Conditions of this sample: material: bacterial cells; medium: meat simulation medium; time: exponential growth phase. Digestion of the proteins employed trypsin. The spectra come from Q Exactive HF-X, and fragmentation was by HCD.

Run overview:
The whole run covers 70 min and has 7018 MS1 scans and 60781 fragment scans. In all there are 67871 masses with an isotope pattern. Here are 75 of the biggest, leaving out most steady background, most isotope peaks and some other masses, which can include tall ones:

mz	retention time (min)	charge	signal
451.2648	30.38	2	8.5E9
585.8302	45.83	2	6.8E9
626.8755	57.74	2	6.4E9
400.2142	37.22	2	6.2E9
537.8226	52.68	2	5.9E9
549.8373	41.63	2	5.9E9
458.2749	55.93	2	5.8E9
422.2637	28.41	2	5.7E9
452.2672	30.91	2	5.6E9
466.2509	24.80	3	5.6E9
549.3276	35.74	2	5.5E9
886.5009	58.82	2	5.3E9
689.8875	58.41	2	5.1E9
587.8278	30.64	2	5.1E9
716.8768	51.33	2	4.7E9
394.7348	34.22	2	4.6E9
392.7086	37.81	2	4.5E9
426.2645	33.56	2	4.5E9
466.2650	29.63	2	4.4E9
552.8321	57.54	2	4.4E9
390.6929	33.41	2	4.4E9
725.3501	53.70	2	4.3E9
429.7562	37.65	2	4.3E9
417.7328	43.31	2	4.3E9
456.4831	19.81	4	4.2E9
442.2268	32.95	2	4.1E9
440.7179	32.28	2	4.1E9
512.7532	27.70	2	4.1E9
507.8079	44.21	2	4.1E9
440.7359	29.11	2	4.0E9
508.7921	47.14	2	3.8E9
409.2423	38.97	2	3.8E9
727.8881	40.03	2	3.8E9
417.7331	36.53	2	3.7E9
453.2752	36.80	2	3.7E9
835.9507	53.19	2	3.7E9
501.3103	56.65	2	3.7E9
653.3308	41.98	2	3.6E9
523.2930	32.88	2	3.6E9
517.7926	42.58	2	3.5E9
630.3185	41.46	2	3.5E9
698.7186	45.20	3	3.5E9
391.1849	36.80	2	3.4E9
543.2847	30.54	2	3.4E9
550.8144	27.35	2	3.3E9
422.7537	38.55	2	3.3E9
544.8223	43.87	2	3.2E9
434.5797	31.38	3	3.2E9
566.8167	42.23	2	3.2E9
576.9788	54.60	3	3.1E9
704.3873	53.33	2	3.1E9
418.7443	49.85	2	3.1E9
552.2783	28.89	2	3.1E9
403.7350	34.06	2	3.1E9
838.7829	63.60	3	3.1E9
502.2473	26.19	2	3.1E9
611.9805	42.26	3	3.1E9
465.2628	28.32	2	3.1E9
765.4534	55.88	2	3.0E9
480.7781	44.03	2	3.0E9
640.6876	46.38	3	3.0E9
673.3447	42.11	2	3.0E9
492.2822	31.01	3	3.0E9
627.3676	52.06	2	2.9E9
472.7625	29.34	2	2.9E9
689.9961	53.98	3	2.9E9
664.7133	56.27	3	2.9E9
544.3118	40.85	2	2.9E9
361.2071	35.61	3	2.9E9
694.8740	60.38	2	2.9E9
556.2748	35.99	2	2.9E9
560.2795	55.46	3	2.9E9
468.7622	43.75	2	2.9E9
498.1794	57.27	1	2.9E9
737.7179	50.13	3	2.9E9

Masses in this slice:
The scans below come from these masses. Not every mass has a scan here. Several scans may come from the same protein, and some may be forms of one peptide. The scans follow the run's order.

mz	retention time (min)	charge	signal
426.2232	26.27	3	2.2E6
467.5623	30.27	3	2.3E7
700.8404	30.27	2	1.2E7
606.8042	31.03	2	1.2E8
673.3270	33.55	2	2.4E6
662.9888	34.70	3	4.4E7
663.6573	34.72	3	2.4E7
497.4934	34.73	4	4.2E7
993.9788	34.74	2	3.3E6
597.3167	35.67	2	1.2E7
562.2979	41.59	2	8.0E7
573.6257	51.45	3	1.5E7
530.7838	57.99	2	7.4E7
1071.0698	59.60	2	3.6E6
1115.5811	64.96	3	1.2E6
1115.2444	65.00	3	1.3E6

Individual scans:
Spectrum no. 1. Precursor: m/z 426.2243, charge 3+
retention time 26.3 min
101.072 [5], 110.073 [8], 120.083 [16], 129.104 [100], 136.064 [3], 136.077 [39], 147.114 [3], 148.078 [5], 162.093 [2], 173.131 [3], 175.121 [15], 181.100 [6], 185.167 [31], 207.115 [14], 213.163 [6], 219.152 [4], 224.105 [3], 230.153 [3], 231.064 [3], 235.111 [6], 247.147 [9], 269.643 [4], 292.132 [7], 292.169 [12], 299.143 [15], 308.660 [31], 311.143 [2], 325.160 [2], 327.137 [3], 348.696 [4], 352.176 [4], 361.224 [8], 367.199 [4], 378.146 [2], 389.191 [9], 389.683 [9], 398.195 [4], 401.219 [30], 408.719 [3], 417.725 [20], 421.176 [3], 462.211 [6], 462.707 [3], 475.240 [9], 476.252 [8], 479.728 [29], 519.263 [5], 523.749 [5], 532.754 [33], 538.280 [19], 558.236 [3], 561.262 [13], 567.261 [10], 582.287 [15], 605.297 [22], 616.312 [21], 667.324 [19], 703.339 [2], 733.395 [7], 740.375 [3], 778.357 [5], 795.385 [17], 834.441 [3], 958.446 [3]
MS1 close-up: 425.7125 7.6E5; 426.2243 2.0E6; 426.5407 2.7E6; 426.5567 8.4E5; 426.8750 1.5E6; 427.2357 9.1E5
Assignments: 175.121: y1 +R, 361.224: y3 +VS, 476.252: y4 +D, 605.297: y5 +E, 733.395: y6 +K, 367.199: y6++, 834.441: y7 +T, 417.725: y7++, 475.240: y8++ +D, 532.754: y9++ +D, 582.287: y10++ +V, 213.163: b2 +LV, 408.719: y7-H2O++, 523.749: y9-H2O++, 185.167: a2
Call: LVDDTKEDVSR 99%

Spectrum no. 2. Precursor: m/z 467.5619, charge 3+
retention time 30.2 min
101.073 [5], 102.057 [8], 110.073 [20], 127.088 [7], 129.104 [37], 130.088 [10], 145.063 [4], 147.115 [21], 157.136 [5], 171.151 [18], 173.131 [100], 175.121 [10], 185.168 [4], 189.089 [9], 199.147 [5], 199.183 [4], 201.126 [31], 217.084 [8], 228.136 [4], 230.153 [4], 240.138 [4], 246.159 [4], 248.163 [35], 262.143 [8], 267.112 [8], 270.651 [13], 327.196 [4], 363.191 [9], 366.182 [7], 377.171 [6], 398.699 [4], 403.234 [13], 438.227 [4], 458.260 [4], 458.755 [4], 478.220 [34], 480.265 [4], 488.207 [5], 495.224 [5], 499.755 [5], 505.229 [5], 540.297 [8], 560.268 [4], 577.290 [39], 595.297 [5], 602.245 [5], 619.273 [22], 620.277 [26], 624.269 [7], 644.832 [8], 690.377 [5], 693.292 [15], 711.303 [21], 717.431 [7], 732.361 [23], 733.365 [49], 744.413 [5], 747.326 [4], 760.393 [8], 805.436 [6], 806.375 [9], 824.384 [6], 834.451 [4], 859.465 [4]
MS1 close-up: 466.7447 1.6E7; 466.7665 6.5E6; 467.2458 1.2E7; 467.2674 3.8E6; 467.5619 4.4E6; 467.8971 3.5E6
Assignments: 147.115: y1 +K, 248.163: y2 +T, 363.191: y3 +D, 478.220: y4 +D, 577.290: y5 +V, 690.377: y6 +L, 366.182: b3 +VEH, 495.224: b4 +E, 624.269: b5 +E, 711.303: b6 +S, 824.384: b7 +L, 129.104: y1-H2O, 130.088: y1-NH3, 230.153: y2-H2O, 560.268: y5-NH3, 693.292: b6-H2O, 806.375: b7-H2O, 201.126: a2, 102.057: immonium E, 110.073: immonium H
Call: VEHEESLVDDTK 99%

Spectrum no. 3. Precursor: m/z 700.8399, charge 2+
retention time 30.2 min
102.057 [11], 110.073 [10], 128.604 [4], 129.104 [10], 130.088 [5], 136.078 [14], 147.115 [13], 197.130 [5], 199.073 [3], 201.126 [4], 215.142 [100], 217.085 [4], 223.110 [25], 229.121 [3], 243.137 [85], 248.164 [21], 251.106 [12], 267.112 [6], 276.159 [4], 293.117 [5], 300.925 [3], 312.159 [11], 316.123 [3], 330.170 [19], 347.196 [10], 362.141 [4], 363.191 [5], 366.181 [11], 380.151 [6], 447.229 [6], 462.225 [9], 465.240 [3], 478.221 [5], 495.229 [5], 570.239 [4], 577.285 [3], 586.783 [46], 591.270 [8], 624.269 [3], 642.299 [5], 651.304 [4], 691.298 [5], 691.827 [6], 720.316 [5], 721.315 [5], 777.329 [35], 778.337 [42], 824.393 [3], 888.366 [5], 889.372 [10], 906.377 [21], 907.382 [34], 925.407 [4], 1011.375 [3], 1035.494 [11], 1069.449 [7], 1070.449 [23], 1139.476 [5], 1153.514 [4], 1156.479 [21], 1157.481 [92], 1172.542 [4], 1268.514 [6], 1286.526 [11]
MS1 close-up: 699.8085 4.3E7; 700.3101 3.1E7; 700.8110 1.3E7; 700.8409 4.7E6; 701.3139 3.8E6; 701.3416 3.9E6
The same neutral mass as scan 2, in a different charge state and at about the same time. Recurring here: that scan's b4, b5, b7, y1, y2, y3, y4 and y5.
Assignments: 147.115: y1 +K, 248.164: y2 +T, 363.191: y3 +D, 478.221: y4 +D, 577.285: y5 +V, 1035.494: y9, 586.783: y10++ +H, 651.304: y11++ +E, 229.121: b2 +VE, 366.181: b3 +H, 495.229: b4 +E, 624.269: b5 +E, 824.393: b7 +SL, 1153.514: b10 +VDD, 129.104: y1-H2O, 130.088: y1-NH3, 642.299: y11-H2O++, 201.126: a2, 691.827: parent-H2O++, 102.057: immonium E, 110.073: immonium H
Call: VEHEESLVDDTK 99%
Probably co-isolated: LESYEGEEDAEK (2+), giving 243.137: b2, 276.159: y2, 330.170: b3, 347.196: y3, 462.225: y4, 591.270: y5, 720.316: y6, 777.329: y7, 906.377: y8, 1069.449: y9, 1156.479: y10

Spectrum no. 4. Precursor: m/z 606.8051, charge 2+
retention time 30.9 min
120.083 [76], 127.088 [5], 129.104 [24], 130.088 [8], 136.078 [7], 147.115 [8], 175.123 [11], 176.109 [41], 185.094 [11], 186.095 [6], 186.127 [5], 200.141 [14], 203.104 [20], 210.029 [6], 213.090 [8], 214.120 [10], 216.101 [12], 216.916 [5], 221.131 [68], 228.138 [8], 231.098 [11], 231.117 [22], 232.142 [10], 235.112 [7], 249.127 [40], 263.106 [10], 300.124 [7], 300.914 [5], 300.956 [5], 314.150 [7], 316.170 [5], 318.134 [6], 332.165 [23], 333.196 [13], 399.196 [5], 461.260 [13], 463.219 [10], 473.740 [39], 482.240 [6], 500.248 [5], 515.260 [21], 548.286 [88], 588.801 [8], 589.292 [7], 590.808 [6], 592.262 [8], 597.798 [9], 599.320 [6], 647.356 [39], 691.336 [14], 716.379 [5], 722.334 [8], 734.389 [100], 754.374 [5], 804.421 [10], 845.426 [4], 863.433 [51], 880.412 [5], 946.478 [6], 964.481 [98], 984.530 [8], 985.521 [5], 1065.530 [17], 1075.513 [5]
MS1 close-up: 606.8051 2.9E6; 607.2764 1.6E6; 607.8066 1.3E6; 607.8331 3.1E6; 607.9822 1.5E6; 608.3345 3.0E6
Assignments: 175.123: y1 +R, 232.142: y2 +G, 333.196: y3 +T, 548.286: y5 +SQ, 647.356: y6 +V, 734.389: y7 +S, 863.433: y8 +E, 964.481: y9 +T, 1065.530: y10 +T, 249.127: b2 +FT, 880.412: b8, 316.170: y3-NH3, 716.379: y7-H2O, 845.426: y8-H2O, 946.478: y9-H2O, 473.740: y9-H2O++, 231.117: b2-H2O, 332.165: b3-H2O, 221.131: a2, 597.798: parent-H2O++, 185.094: int TT-H2O, 203.104: int TT, 216.101: int SQ, 300.124: int TES-H2O, 318.134: int TES, 120.083: immonium F
Call: FTTESVSQTGR 99%

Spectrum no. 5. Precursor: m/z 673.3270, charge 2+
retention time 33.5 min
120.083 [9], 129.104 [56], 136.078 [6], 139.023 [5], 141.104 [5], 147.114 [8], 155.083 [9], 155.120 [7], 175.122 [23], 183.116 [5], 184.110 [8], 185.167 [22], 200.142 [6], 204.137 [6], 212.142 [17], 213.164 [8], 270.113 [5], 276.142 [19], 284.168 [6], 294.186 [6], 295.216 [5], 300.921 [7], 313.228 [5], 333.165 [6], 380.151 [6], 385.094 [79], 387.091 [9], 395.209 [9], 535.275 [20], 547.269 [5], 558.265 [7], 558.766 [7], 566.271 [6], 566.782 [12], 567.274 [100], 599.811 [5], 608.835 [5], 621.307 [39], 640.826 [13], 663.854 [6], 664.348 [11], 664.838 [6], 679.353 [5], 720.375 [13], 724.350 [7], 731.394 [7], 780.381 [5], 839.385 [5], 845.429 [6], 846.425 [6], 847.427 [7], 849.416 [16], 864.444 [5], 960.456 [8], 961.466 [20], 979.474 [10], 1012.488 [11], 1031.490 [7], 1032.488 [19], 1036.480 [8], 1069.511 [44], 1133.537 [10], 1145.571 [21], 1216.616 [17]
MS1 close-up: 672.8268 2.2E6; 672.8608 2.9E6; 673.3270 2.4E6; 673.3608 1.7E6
Assignments: 175.122: y1 +R, 395.209: y3 +YG, 621.307: y5 +PE, 720.375: y6 +V, 849.416: y7 +E, 1012.488: y8 +Y, 1069.511: y9 +G, 276.142: b2 +M(+15.99)K, 333.165: b3 +G, 724.350: b6 +YEV, 212.142: b2-CH4SO, 640.826: parent-CH4SO++, 136.078: immonium Y
Call: M(+15.99)KGYEVPEYGR selected as M+1 99%

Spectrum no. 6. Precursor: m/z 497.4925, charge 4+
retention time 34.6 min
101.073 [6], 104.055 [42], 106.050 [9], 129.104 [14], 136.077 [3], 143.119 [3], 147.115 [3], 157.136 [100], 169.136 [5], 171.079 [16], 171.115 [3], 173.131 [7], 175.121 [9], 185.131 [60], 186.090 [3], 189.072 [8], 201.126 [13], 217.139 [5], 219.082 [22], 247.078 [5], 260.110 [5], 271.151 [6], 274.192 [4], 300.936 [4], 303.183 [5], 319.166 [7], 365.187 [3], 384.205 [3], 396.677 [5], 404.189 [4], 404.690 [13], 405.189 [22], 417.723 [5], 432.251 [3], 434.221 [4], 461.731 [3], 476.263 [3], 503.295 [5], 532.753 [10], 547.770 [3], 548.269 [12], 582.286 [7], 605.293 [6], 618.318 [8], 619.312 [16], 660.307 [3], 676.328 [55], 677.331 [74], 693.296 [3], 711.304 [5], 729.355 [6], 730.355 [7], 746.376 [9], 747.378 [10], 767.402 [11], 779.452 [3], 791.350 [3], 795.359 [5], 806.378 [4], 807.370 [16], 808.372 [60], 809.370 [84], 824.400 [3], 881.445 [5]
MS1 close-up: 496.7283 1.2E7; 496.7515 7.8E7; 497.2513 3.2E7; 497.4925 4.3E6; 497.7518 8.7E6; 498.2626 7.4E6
Against scan 1, the neutral mass is about 710.29 Da heavier. The peaks in common include that scan's y1, y5, y7++, y9++ and y10++.
Assignments: 175.121: y1 +R, 605.293: y5, 417.723: y7++ +TK, 532.753: y9++ +DD, 582.286: y10++ +V, 711.304: b6, 693.296: b6-H2O, 806.378: b7-H2O, 201.126: a2
Call: VEHEESLVDDTKEDVSR 90%
Probably co-isolated: DMQDALGDK (2+), giving 147.115: y1, 247.078: b2, 319.166: y3, 432.251: y4, 618.318: y6, 746.376: y7

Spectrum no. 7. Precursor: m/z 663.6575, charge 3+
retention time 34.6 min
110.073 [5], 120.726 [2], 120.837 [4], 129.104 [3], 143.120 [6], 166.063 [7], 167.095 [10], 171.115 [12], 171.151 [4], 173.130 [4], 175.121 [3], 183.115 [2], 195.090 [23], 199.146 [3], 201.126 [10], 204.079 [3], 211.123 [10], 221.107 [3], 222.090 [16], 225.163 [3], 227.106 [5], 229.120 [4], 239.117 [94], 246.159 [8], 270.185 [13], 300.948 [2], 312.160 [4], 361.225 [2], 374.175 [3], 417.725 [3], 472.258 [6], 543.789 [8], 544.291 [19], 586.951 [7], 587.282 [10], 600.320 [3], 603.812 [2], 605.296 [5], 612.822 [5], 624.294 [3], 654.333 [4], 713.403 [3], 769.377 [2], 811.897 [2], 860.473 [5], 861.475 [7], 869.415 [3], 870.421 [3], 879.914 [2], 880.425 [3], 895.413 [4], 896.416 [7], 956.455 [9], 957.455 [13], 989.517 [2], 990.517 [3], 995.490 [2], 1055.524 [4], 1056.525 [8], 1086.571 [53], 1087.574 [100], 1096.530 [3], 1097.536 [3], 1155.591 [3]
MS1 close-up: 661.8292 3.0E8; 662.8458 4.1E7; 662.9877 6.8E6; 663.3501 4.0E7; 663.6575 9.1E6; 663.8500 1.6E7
Assignments: 175.121: y1 +R, 361.225: y3 +VS, 605.296: y5 +ED, 417.725: y7++ +TK, 879.914: y15++, 586.951: y15+++, 229.120: b2 +VE, 587.282: y5-H2O, 201.126: a2, 110.073: immonium H
Call: VEHEESLVDDTKEDVSR selected as M+2 40%

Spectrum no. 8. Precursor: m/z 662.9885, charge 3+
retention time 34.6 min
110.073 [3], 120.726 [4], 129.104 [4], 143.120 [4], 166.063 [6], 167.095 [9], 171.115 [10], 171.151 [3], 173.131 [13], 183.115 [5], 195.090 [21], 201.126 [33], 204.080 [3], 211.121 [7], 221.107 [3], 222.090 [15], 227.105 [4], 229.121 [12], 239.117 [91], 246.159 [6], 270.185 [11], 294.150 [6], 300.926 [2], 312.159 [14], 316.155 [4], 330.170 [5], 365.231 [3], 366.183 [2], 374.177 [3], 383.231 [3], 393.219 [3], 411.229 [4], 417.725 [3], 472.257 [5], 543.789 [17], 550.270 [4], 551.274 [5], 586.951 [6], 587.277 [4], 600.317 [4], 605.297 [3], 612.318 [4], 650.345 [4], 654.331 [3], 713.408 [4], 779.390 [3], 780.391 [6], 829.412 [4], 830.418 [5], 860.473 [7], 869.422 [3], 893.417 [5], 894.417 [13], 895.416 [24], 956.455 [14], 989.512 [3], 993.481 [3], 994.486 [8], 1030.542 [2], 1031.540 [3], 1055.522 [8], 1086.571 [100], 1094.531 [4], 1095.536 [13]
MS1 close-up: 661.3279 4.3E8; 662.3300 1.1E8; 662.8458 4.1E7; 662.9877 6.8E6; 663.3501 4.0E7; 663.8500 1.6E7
Assignments: 605.297: y5, 417.725: y7++ +TK, 229.121: b2 +VE, 366.183: b3 +H, 587.277: y5-H2O, 201.126: a2, 110.073: immonium H
Call: VEHEESLVDDTKEDVSR 90%

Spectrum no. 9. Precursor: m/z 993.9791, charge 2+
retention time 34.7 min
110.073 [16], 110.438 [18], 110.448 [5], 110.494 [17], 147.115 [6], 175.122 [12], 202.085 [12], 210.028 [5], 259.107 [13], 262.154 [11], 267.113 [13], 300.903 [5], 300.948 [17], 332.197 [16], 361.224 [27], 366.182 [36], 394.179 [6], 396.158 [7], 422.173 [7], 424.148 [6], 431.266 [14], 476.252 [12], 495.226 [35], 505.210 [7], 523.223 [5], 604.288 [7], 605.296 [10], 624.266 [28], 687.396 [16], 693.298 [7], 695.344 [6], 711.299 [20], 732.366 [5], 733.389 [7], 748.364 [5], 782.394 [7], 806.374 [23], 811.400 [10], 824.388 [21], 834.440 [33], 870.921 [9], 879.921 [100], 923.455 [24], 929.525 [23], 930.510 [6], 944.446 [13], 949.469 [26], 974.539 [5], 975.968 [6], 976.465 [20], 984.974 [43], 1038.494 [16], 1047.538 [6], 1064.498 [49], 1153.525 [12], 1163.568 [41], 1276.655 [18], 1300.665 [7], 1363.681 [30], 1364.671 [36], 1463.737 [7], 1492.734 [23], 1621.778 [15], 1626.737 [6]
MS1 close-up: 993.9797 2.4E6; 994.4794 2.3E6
Same neutral mass as scan 6, at another charge and at about the same time. The peaks in common include scan 6's b6, y1 and y5.
Assignments: 175.122: y1 +R, 262.154: y2 +S, 361.224: y3 +V, 476.252: y4 +D, 605.296: y5 +E, 733.389: y6 +K, 834.440: y7 +T, 949.469: y8 +D, 1064.498: y9 +D, 1163.568: y10 +V, 1276.655: y11 +L, 1363.681: y12 +S, 1492.734: y13 +E, 1621.778: y14 +E, 811.400: y14++, 879.921: y15++ +H, 944.446: y16++ +E, 366.182: b3 +VEH, 495.226: b4 +E, 624.266: b5 +E, 711.299: b6 +S, 824.388: b7 +L, 923.455: b8 +V, 1038.494: b9 +D, 1153.525: b10 +D, 1626.737: b14, 870.921: y15-H2O++, 693.298: b6-H2O, 806.374: b7-H2O, 984.974: parent-H2O++, 267.113: int EH, 396.158: int EHE, 110.073: immonium H
Call: VEHEESLVDDTKEDVSR 99%
Probably co-isolated: NSGYTVDGAM(+15.99)SQQTVVNAK (2+), giving 147.115: y1, 202.085: b2, 259.107: b3, 332.197: y3, 422.173: b4, 431.266: y4, 523.223: b5, 974.539: y9, 1364.671: y13, 1463.737: y14

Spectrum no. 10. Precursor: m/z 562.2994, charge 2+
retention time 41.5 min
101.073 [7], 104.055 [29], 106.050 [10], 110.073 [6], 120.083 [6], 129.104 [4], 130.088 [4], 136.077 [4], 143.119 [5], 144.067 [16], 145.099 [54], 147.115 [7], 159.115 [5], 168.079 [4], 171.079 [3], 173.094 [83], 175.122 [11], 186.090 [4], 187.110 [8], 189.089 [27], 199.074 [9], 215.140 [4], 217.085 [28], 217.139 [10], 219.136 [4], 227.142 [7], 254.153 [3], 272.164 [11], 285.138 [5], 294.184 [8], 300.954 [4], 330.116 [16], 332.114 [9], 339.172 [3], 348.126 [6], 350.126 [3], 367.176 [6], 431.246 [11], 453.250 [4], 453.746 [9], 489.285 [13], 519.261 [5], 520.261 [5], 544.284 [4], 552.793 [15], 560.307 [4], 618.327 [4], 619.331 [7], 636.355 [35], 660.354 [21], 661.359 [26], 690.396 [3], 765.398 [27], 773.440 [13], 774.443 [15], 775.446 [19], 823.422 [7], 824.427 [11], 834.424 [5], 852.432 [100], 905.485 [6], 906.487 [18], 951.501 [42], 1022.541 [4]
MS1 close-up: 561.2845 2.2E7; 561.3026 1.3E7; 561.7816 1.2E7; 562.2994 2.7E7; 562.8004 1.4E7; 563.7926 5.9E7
Assignments: 175.122: y1 +R, 489.285: y4 +SNI, 636.355: y5 +F, 765.398: y6 +E, 852.432: y7 +S, 951.501: y8 +V, 1022.541: y9 +A, 173.094: b2 +TA, 272.164: b3 +V, 619.331: y5-NH3, 834.424: y7-H2O, 254.153: b3-H2O, 145.099: a2, 159.115: int VS-CO, 187.110: int VS, 189.089: int SE-CO, 199.074: int SE-H2O, 217.085: int SE, 120.083: immonium F
Call: TAVSEFSNIR 99%

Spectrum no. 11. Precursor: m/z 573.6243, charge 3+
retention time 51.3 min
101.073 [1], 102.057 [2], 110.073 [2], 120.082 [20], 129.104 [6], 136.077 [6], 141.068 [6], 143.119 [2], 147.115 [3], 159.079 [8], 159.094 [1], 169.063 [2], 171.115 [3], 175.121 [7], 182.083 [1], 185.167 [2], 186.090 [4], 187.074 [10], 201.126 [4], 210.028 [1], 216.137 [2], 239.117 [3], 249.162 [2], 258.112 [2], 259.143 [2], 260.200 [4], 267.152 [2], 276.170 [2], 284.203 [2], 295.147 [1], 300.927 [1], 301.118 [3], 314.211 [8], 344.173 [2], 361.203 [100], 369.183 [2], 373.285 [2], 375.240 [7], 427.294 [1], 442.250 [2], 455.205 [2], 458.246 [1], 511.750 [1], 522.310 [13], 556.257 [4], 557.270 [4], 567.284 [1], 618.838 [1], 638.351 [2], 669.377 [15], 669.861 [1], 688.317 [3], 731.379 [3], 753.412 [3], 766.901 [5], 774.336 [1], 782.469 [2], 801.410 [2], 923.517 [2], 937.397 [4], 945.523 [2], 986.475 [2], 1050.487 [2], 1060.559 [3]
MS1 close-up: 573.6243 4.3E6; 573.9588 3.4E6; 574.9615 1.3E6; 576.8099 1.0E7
Assignments: 175.121: y1 +R, 276.170: y2 +T, 375.240: y3 +V, 522.310: y4 +F, 669.377: y5 +F, 782.469: y6 +L, 945.523: y7 +Y, 1060.559: y8 +D, 638.351: y10++ +SK, 731.379: y12++ +GE, 766.901: y13++ +A, 187.074: b2 +GE, 258.112: b3 +A, 774.336: b8, 937.397: b9 +Y, 1050.487: b10 +L, 259.143: y2-NH3, 169.063: b2-H2O, 159.079: a2, 102.057: immonium E, 120.082: immonium F, 136.077: immonium Y
Call: GEAGESKDYLFFVTR 99%

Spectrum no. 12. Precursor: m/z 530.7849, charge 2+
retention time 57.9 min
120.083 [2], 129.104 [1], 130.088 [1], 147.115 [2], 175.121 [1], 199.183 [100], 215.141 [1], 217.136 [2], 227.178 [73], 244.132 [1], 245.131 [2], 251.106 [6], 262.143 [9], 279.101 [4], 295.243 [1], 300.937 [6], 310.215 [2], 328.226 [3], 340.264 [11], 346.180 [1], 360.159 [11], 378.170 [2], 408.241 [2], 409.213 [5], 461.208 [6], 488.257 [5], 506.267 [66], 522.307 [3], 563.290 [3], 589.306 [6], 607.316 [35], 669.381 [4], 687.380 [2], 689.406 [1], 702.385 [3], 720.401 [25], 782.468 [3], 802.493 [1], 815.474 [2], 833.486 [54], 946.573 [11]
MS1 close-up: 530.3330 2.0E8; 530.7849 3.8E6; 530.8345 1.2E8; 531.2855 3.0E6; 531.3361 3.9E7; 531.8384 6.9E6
Against scan 11, the neutral mass is about 658.30 Da lighter. The peaks in common include that scan's y1, y4, y5 and y6. Shifted by that mass: scan 11's b9 to 279.101 (b2 here).
Assignments: 175.121: y1 +R, 522.307: y4 +FVT, 669.381: y5 +F, 782.468: y6 +L, 279.101: b2 +DY, 251.106: a2, 120.083: immonium F
Call: DYLFFVTR 90%
Probably co-isolated: ILLITPFDK (2+), giving 147.115: y1, 227.178: b2, 262.143: y2, 340.264: b3, 409.213: y3, 506.267: y4, 607.316: y5, 720.401: y6, 833.486: y7, 946.573: y8

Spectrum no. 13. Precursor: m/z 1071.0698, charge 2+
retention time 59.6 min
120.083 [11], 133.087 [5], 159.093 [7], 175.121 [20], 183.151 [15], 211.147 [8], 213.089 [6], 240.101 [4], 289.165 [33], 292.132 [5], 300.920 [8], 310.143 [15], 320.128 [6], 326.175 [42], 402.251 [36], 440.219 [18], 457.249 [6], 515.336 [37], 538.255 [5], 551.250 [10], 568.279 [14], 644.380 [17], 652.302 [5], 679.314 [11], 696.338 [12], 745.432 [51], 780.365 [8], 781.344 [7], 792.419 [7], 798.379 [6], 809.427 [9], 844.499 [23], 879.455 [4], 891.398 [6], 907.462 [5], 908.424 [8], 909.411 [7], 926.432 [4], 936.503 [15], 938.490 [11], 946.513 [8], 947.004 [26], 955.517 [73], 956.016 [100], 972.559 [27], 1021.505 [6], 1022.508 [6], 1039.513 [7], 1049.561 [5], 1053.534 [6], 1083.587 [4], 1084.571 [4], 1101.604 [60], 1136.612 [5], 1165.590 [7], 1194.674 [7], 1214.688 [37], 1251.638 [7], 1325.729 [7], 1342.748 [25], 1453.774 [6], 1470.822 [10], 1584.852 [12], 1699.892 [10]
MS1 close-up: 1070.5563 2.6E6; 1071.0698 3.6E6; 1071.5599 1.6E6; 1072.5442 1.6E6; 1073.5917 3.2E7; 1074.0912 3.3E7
Assignments: 175.121: y1 +R, 289.165: y2 +N, 402.251: y3 +L, 515.336: y4 +L, 644.380: y5 +E, 745.432: y6 +T, 844.499: y7 +V, 972.559: y8 +Q, 1101.604: y9 +E, 1214.688: y10 +I, 1342.748: y11 +Q, 1470.822: y12 +Q, 1584.852: y13 +N, 1699.892: y14 +D, 955.517: y16++ +PL, 798.379: b7, 926.432: b8 +Q, 1039.513: b9 +I, 1083.587: y9-H2O, 1084.571: y9-NH3, 1325.729: y11-NH3, 1453.774: y12-NH3, 946.513: y16-H2O++, 947.004: y16-NH3++, 213.089: b2-H2O, 310.143: b3-H2O, 538.255: b5-H2O, 652.302: b6-H2O, 780.365: b7-H2O, 781.344: b7-NH3, 908.424: b8-H2O, 909.411: b8-NH3, 1021.505: b9-H2O, 183.151: int PL-CO, 211.147: int PL, 326.175: int PLD, 440.219: int PLDN, 568.279: int PLDNQ, 696.338: int PLDNQQ, 956.016: y16++ isotope, 1022.508: b9-H2O isotope
Call: ETPLDNQQIEQVTELLNR selected as M+1 99%

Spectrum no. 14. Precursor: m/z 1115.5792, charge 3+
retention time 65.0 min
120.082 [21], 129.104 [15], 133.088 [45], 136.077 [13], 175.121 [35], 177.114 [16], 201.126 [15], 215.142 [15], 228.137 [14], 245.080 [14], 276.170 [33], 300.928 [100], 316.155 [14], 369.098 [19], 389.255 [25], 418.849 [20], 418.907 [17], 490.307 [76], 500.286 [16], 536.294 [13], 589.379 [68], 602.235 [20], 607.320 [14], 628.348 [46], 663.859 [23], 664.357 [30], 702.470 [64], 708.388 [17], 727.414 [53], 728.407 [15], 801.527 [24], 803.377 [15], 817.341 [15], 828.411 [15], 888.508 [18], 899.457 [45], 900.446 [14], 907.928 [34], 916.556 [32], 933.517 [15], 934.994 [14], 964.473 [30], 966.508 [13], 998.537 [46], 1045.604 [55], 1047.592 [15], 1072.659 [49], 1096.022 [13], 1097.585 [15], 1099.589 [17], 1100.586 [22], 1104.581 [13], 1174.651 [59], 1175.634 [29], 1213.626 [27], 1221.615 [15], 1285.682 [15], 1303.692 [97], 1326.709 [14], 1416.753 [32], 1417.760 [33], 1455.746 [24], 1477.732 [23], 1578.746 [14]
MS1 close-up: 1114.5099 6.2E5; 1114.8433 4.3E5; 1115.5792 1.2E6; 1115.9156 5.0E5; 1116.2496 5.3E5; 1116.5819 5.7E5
Assignments: 175.121: y1 +R, 276.170: y2 +T, 389.255: y3 +L, 490.307: y4 +T, 589.379: y5 +V, 702.470: y6 +I, 801.527: y7 +V, 916.556: y8 +D, 1045.604: y9 +E, 1174.651: y10 +E, 1303.692: y11 +E, 1416.753: y12 +I, 500.286: b4, 628.348: b5 +Q, 727.414: b6 +V, 899.457: b8 +GD, 998.537: b9 +V, 1099.589: b10 +T, 1213.626: b11 +N, 607.320: b11++, 1326.709: b12 +L, 663.859: b12++, 1455.746: b13 +E, 907.928: b16++ +DED, 964.473: b17++ +L, 1285.682: y11-H2O, 201.126: int VT, 215.142: int TL, 228.137: int QV, 245.080: int ED, 316.155: int DVT, 664.357: b12++ isotope, 1100.586: b10 isotope, 1417.760: y12 isotope
Call: RTELQVGDVTNLEDEDLIEEEDVIVTLTR selected as M+1 99%

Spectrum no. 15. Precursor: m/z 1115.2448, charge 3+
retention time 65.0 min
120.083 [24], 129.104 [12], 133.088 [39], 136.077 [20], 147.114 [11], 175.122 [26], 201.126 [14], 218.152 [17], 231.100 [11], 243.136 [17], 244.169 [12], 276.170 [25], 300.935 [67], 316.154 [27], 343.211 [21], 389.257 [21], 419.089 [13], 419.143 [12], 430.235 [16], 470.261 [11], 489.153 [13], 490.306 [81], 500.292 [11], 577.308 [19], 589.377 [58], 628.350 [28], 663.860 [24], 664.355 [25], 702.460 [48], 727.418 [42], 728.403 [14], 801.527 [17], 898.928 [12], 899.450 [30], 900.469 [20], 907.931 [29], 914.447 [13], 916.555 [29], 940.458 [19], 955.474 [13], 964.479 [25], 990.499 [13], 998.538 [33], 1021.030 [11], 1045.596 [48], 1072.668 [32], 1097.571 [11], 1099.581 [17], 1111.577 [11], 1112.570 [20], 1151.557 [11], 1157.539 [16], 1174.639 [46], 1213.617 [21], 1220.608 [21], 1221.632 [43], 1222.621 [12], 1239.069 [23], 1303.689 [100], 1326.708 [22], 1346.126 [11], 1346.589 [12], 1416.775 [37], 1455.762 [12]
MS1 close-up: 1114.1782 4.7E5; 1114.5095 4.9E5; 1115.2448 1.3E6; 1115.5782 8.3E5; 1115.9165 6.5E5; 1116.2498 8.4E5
Assignments: 175.122: y1 +R, 276.170: y2 +T, 389.257: y3 +L, 490.306: y4 +T, 589.377: y5 +V, 702.460: y6 +I, 801.527: y7 +V, 916.555: y8 +D, 1045.596: y9 +E, 1174.639: y10 +E, 1303.689: y11 +E, 1416.775: y12 +I, 500.292: b4, 628.350: b5 +Q, 727.418: b6 +V, 998.538: b9 +GDV, 1099.581: b10 +T, 1213.617: b11 +N, 1326.708: b12 +L, 663.860: b12++, 1455.762: b13 +E, 907.931: b16++ +DED, 964.479: b17++ +L, 1021.030: b18++ +I, 898.928: b16-H2O++, 955.474: b17-H2O++, 201.126: int VT, 231.100: int TE, 243.136: int EL, 316.154: int DVT, 489.153: int EDED
Call: RTELQVGDVTNLEDEDLIEEEDVIVTLTR 99%

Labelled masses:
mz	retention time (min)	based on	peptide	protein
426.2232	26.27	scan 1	LVDDTKEDVSR	gyrA
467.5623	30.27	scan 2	VEHEESLVDDTK	gyrA
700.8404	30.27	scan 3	VEHEESLVDDTK	gyrA
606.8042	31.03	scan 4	FTTESVSQTGR	gyrA
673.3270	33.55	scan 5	M(+15.99)KGYEVPEYGR selected as M+1	gyrA
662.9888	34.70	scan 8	VEHEESLVDDTKEDVSR	gyrA
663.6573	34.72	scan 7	VEHEESLVDDTKEDVSR selected as M+2 (only a guess)	gyrA, if the peptide is right
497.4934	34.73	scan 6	VEHEESLVDDTKEDVSR	gyrA
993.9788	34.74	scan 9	VEHEESLVDDTKEDVSR	gyrA
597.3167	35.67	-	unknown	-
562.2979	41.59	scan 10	TAVSEFSNIR	gyrA
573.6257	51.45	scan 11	GEAGESKDYLFFVTR	gyrA
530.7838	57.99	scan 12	DYLFFVTR	gyrA
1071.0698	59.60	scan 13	ETPLDNQQIEQVTELLNR selected as M+1	gyrA
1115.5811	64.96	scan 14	RTELQVGDVTNLEDEDLIEEEDVIVTLTR selected as M+1	gyrA
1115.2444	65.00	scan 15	RTELQVGDVTNLEDEDLIEEEDVIVTLTR	gyrA

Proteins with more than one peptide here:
- Scans 1, 2, 3, 4, 5, 6, 8, 9, 10, 11, 12, 13, 14 and 15: 10 peptides of DNA gyrase subunit A (gyrA, A0AB35FYR5). These scans cover residues 484-512, 569-579, 606-620, 627-636, 776-786 and 808-842 of its 851 residues. Scan 7 may belong here too.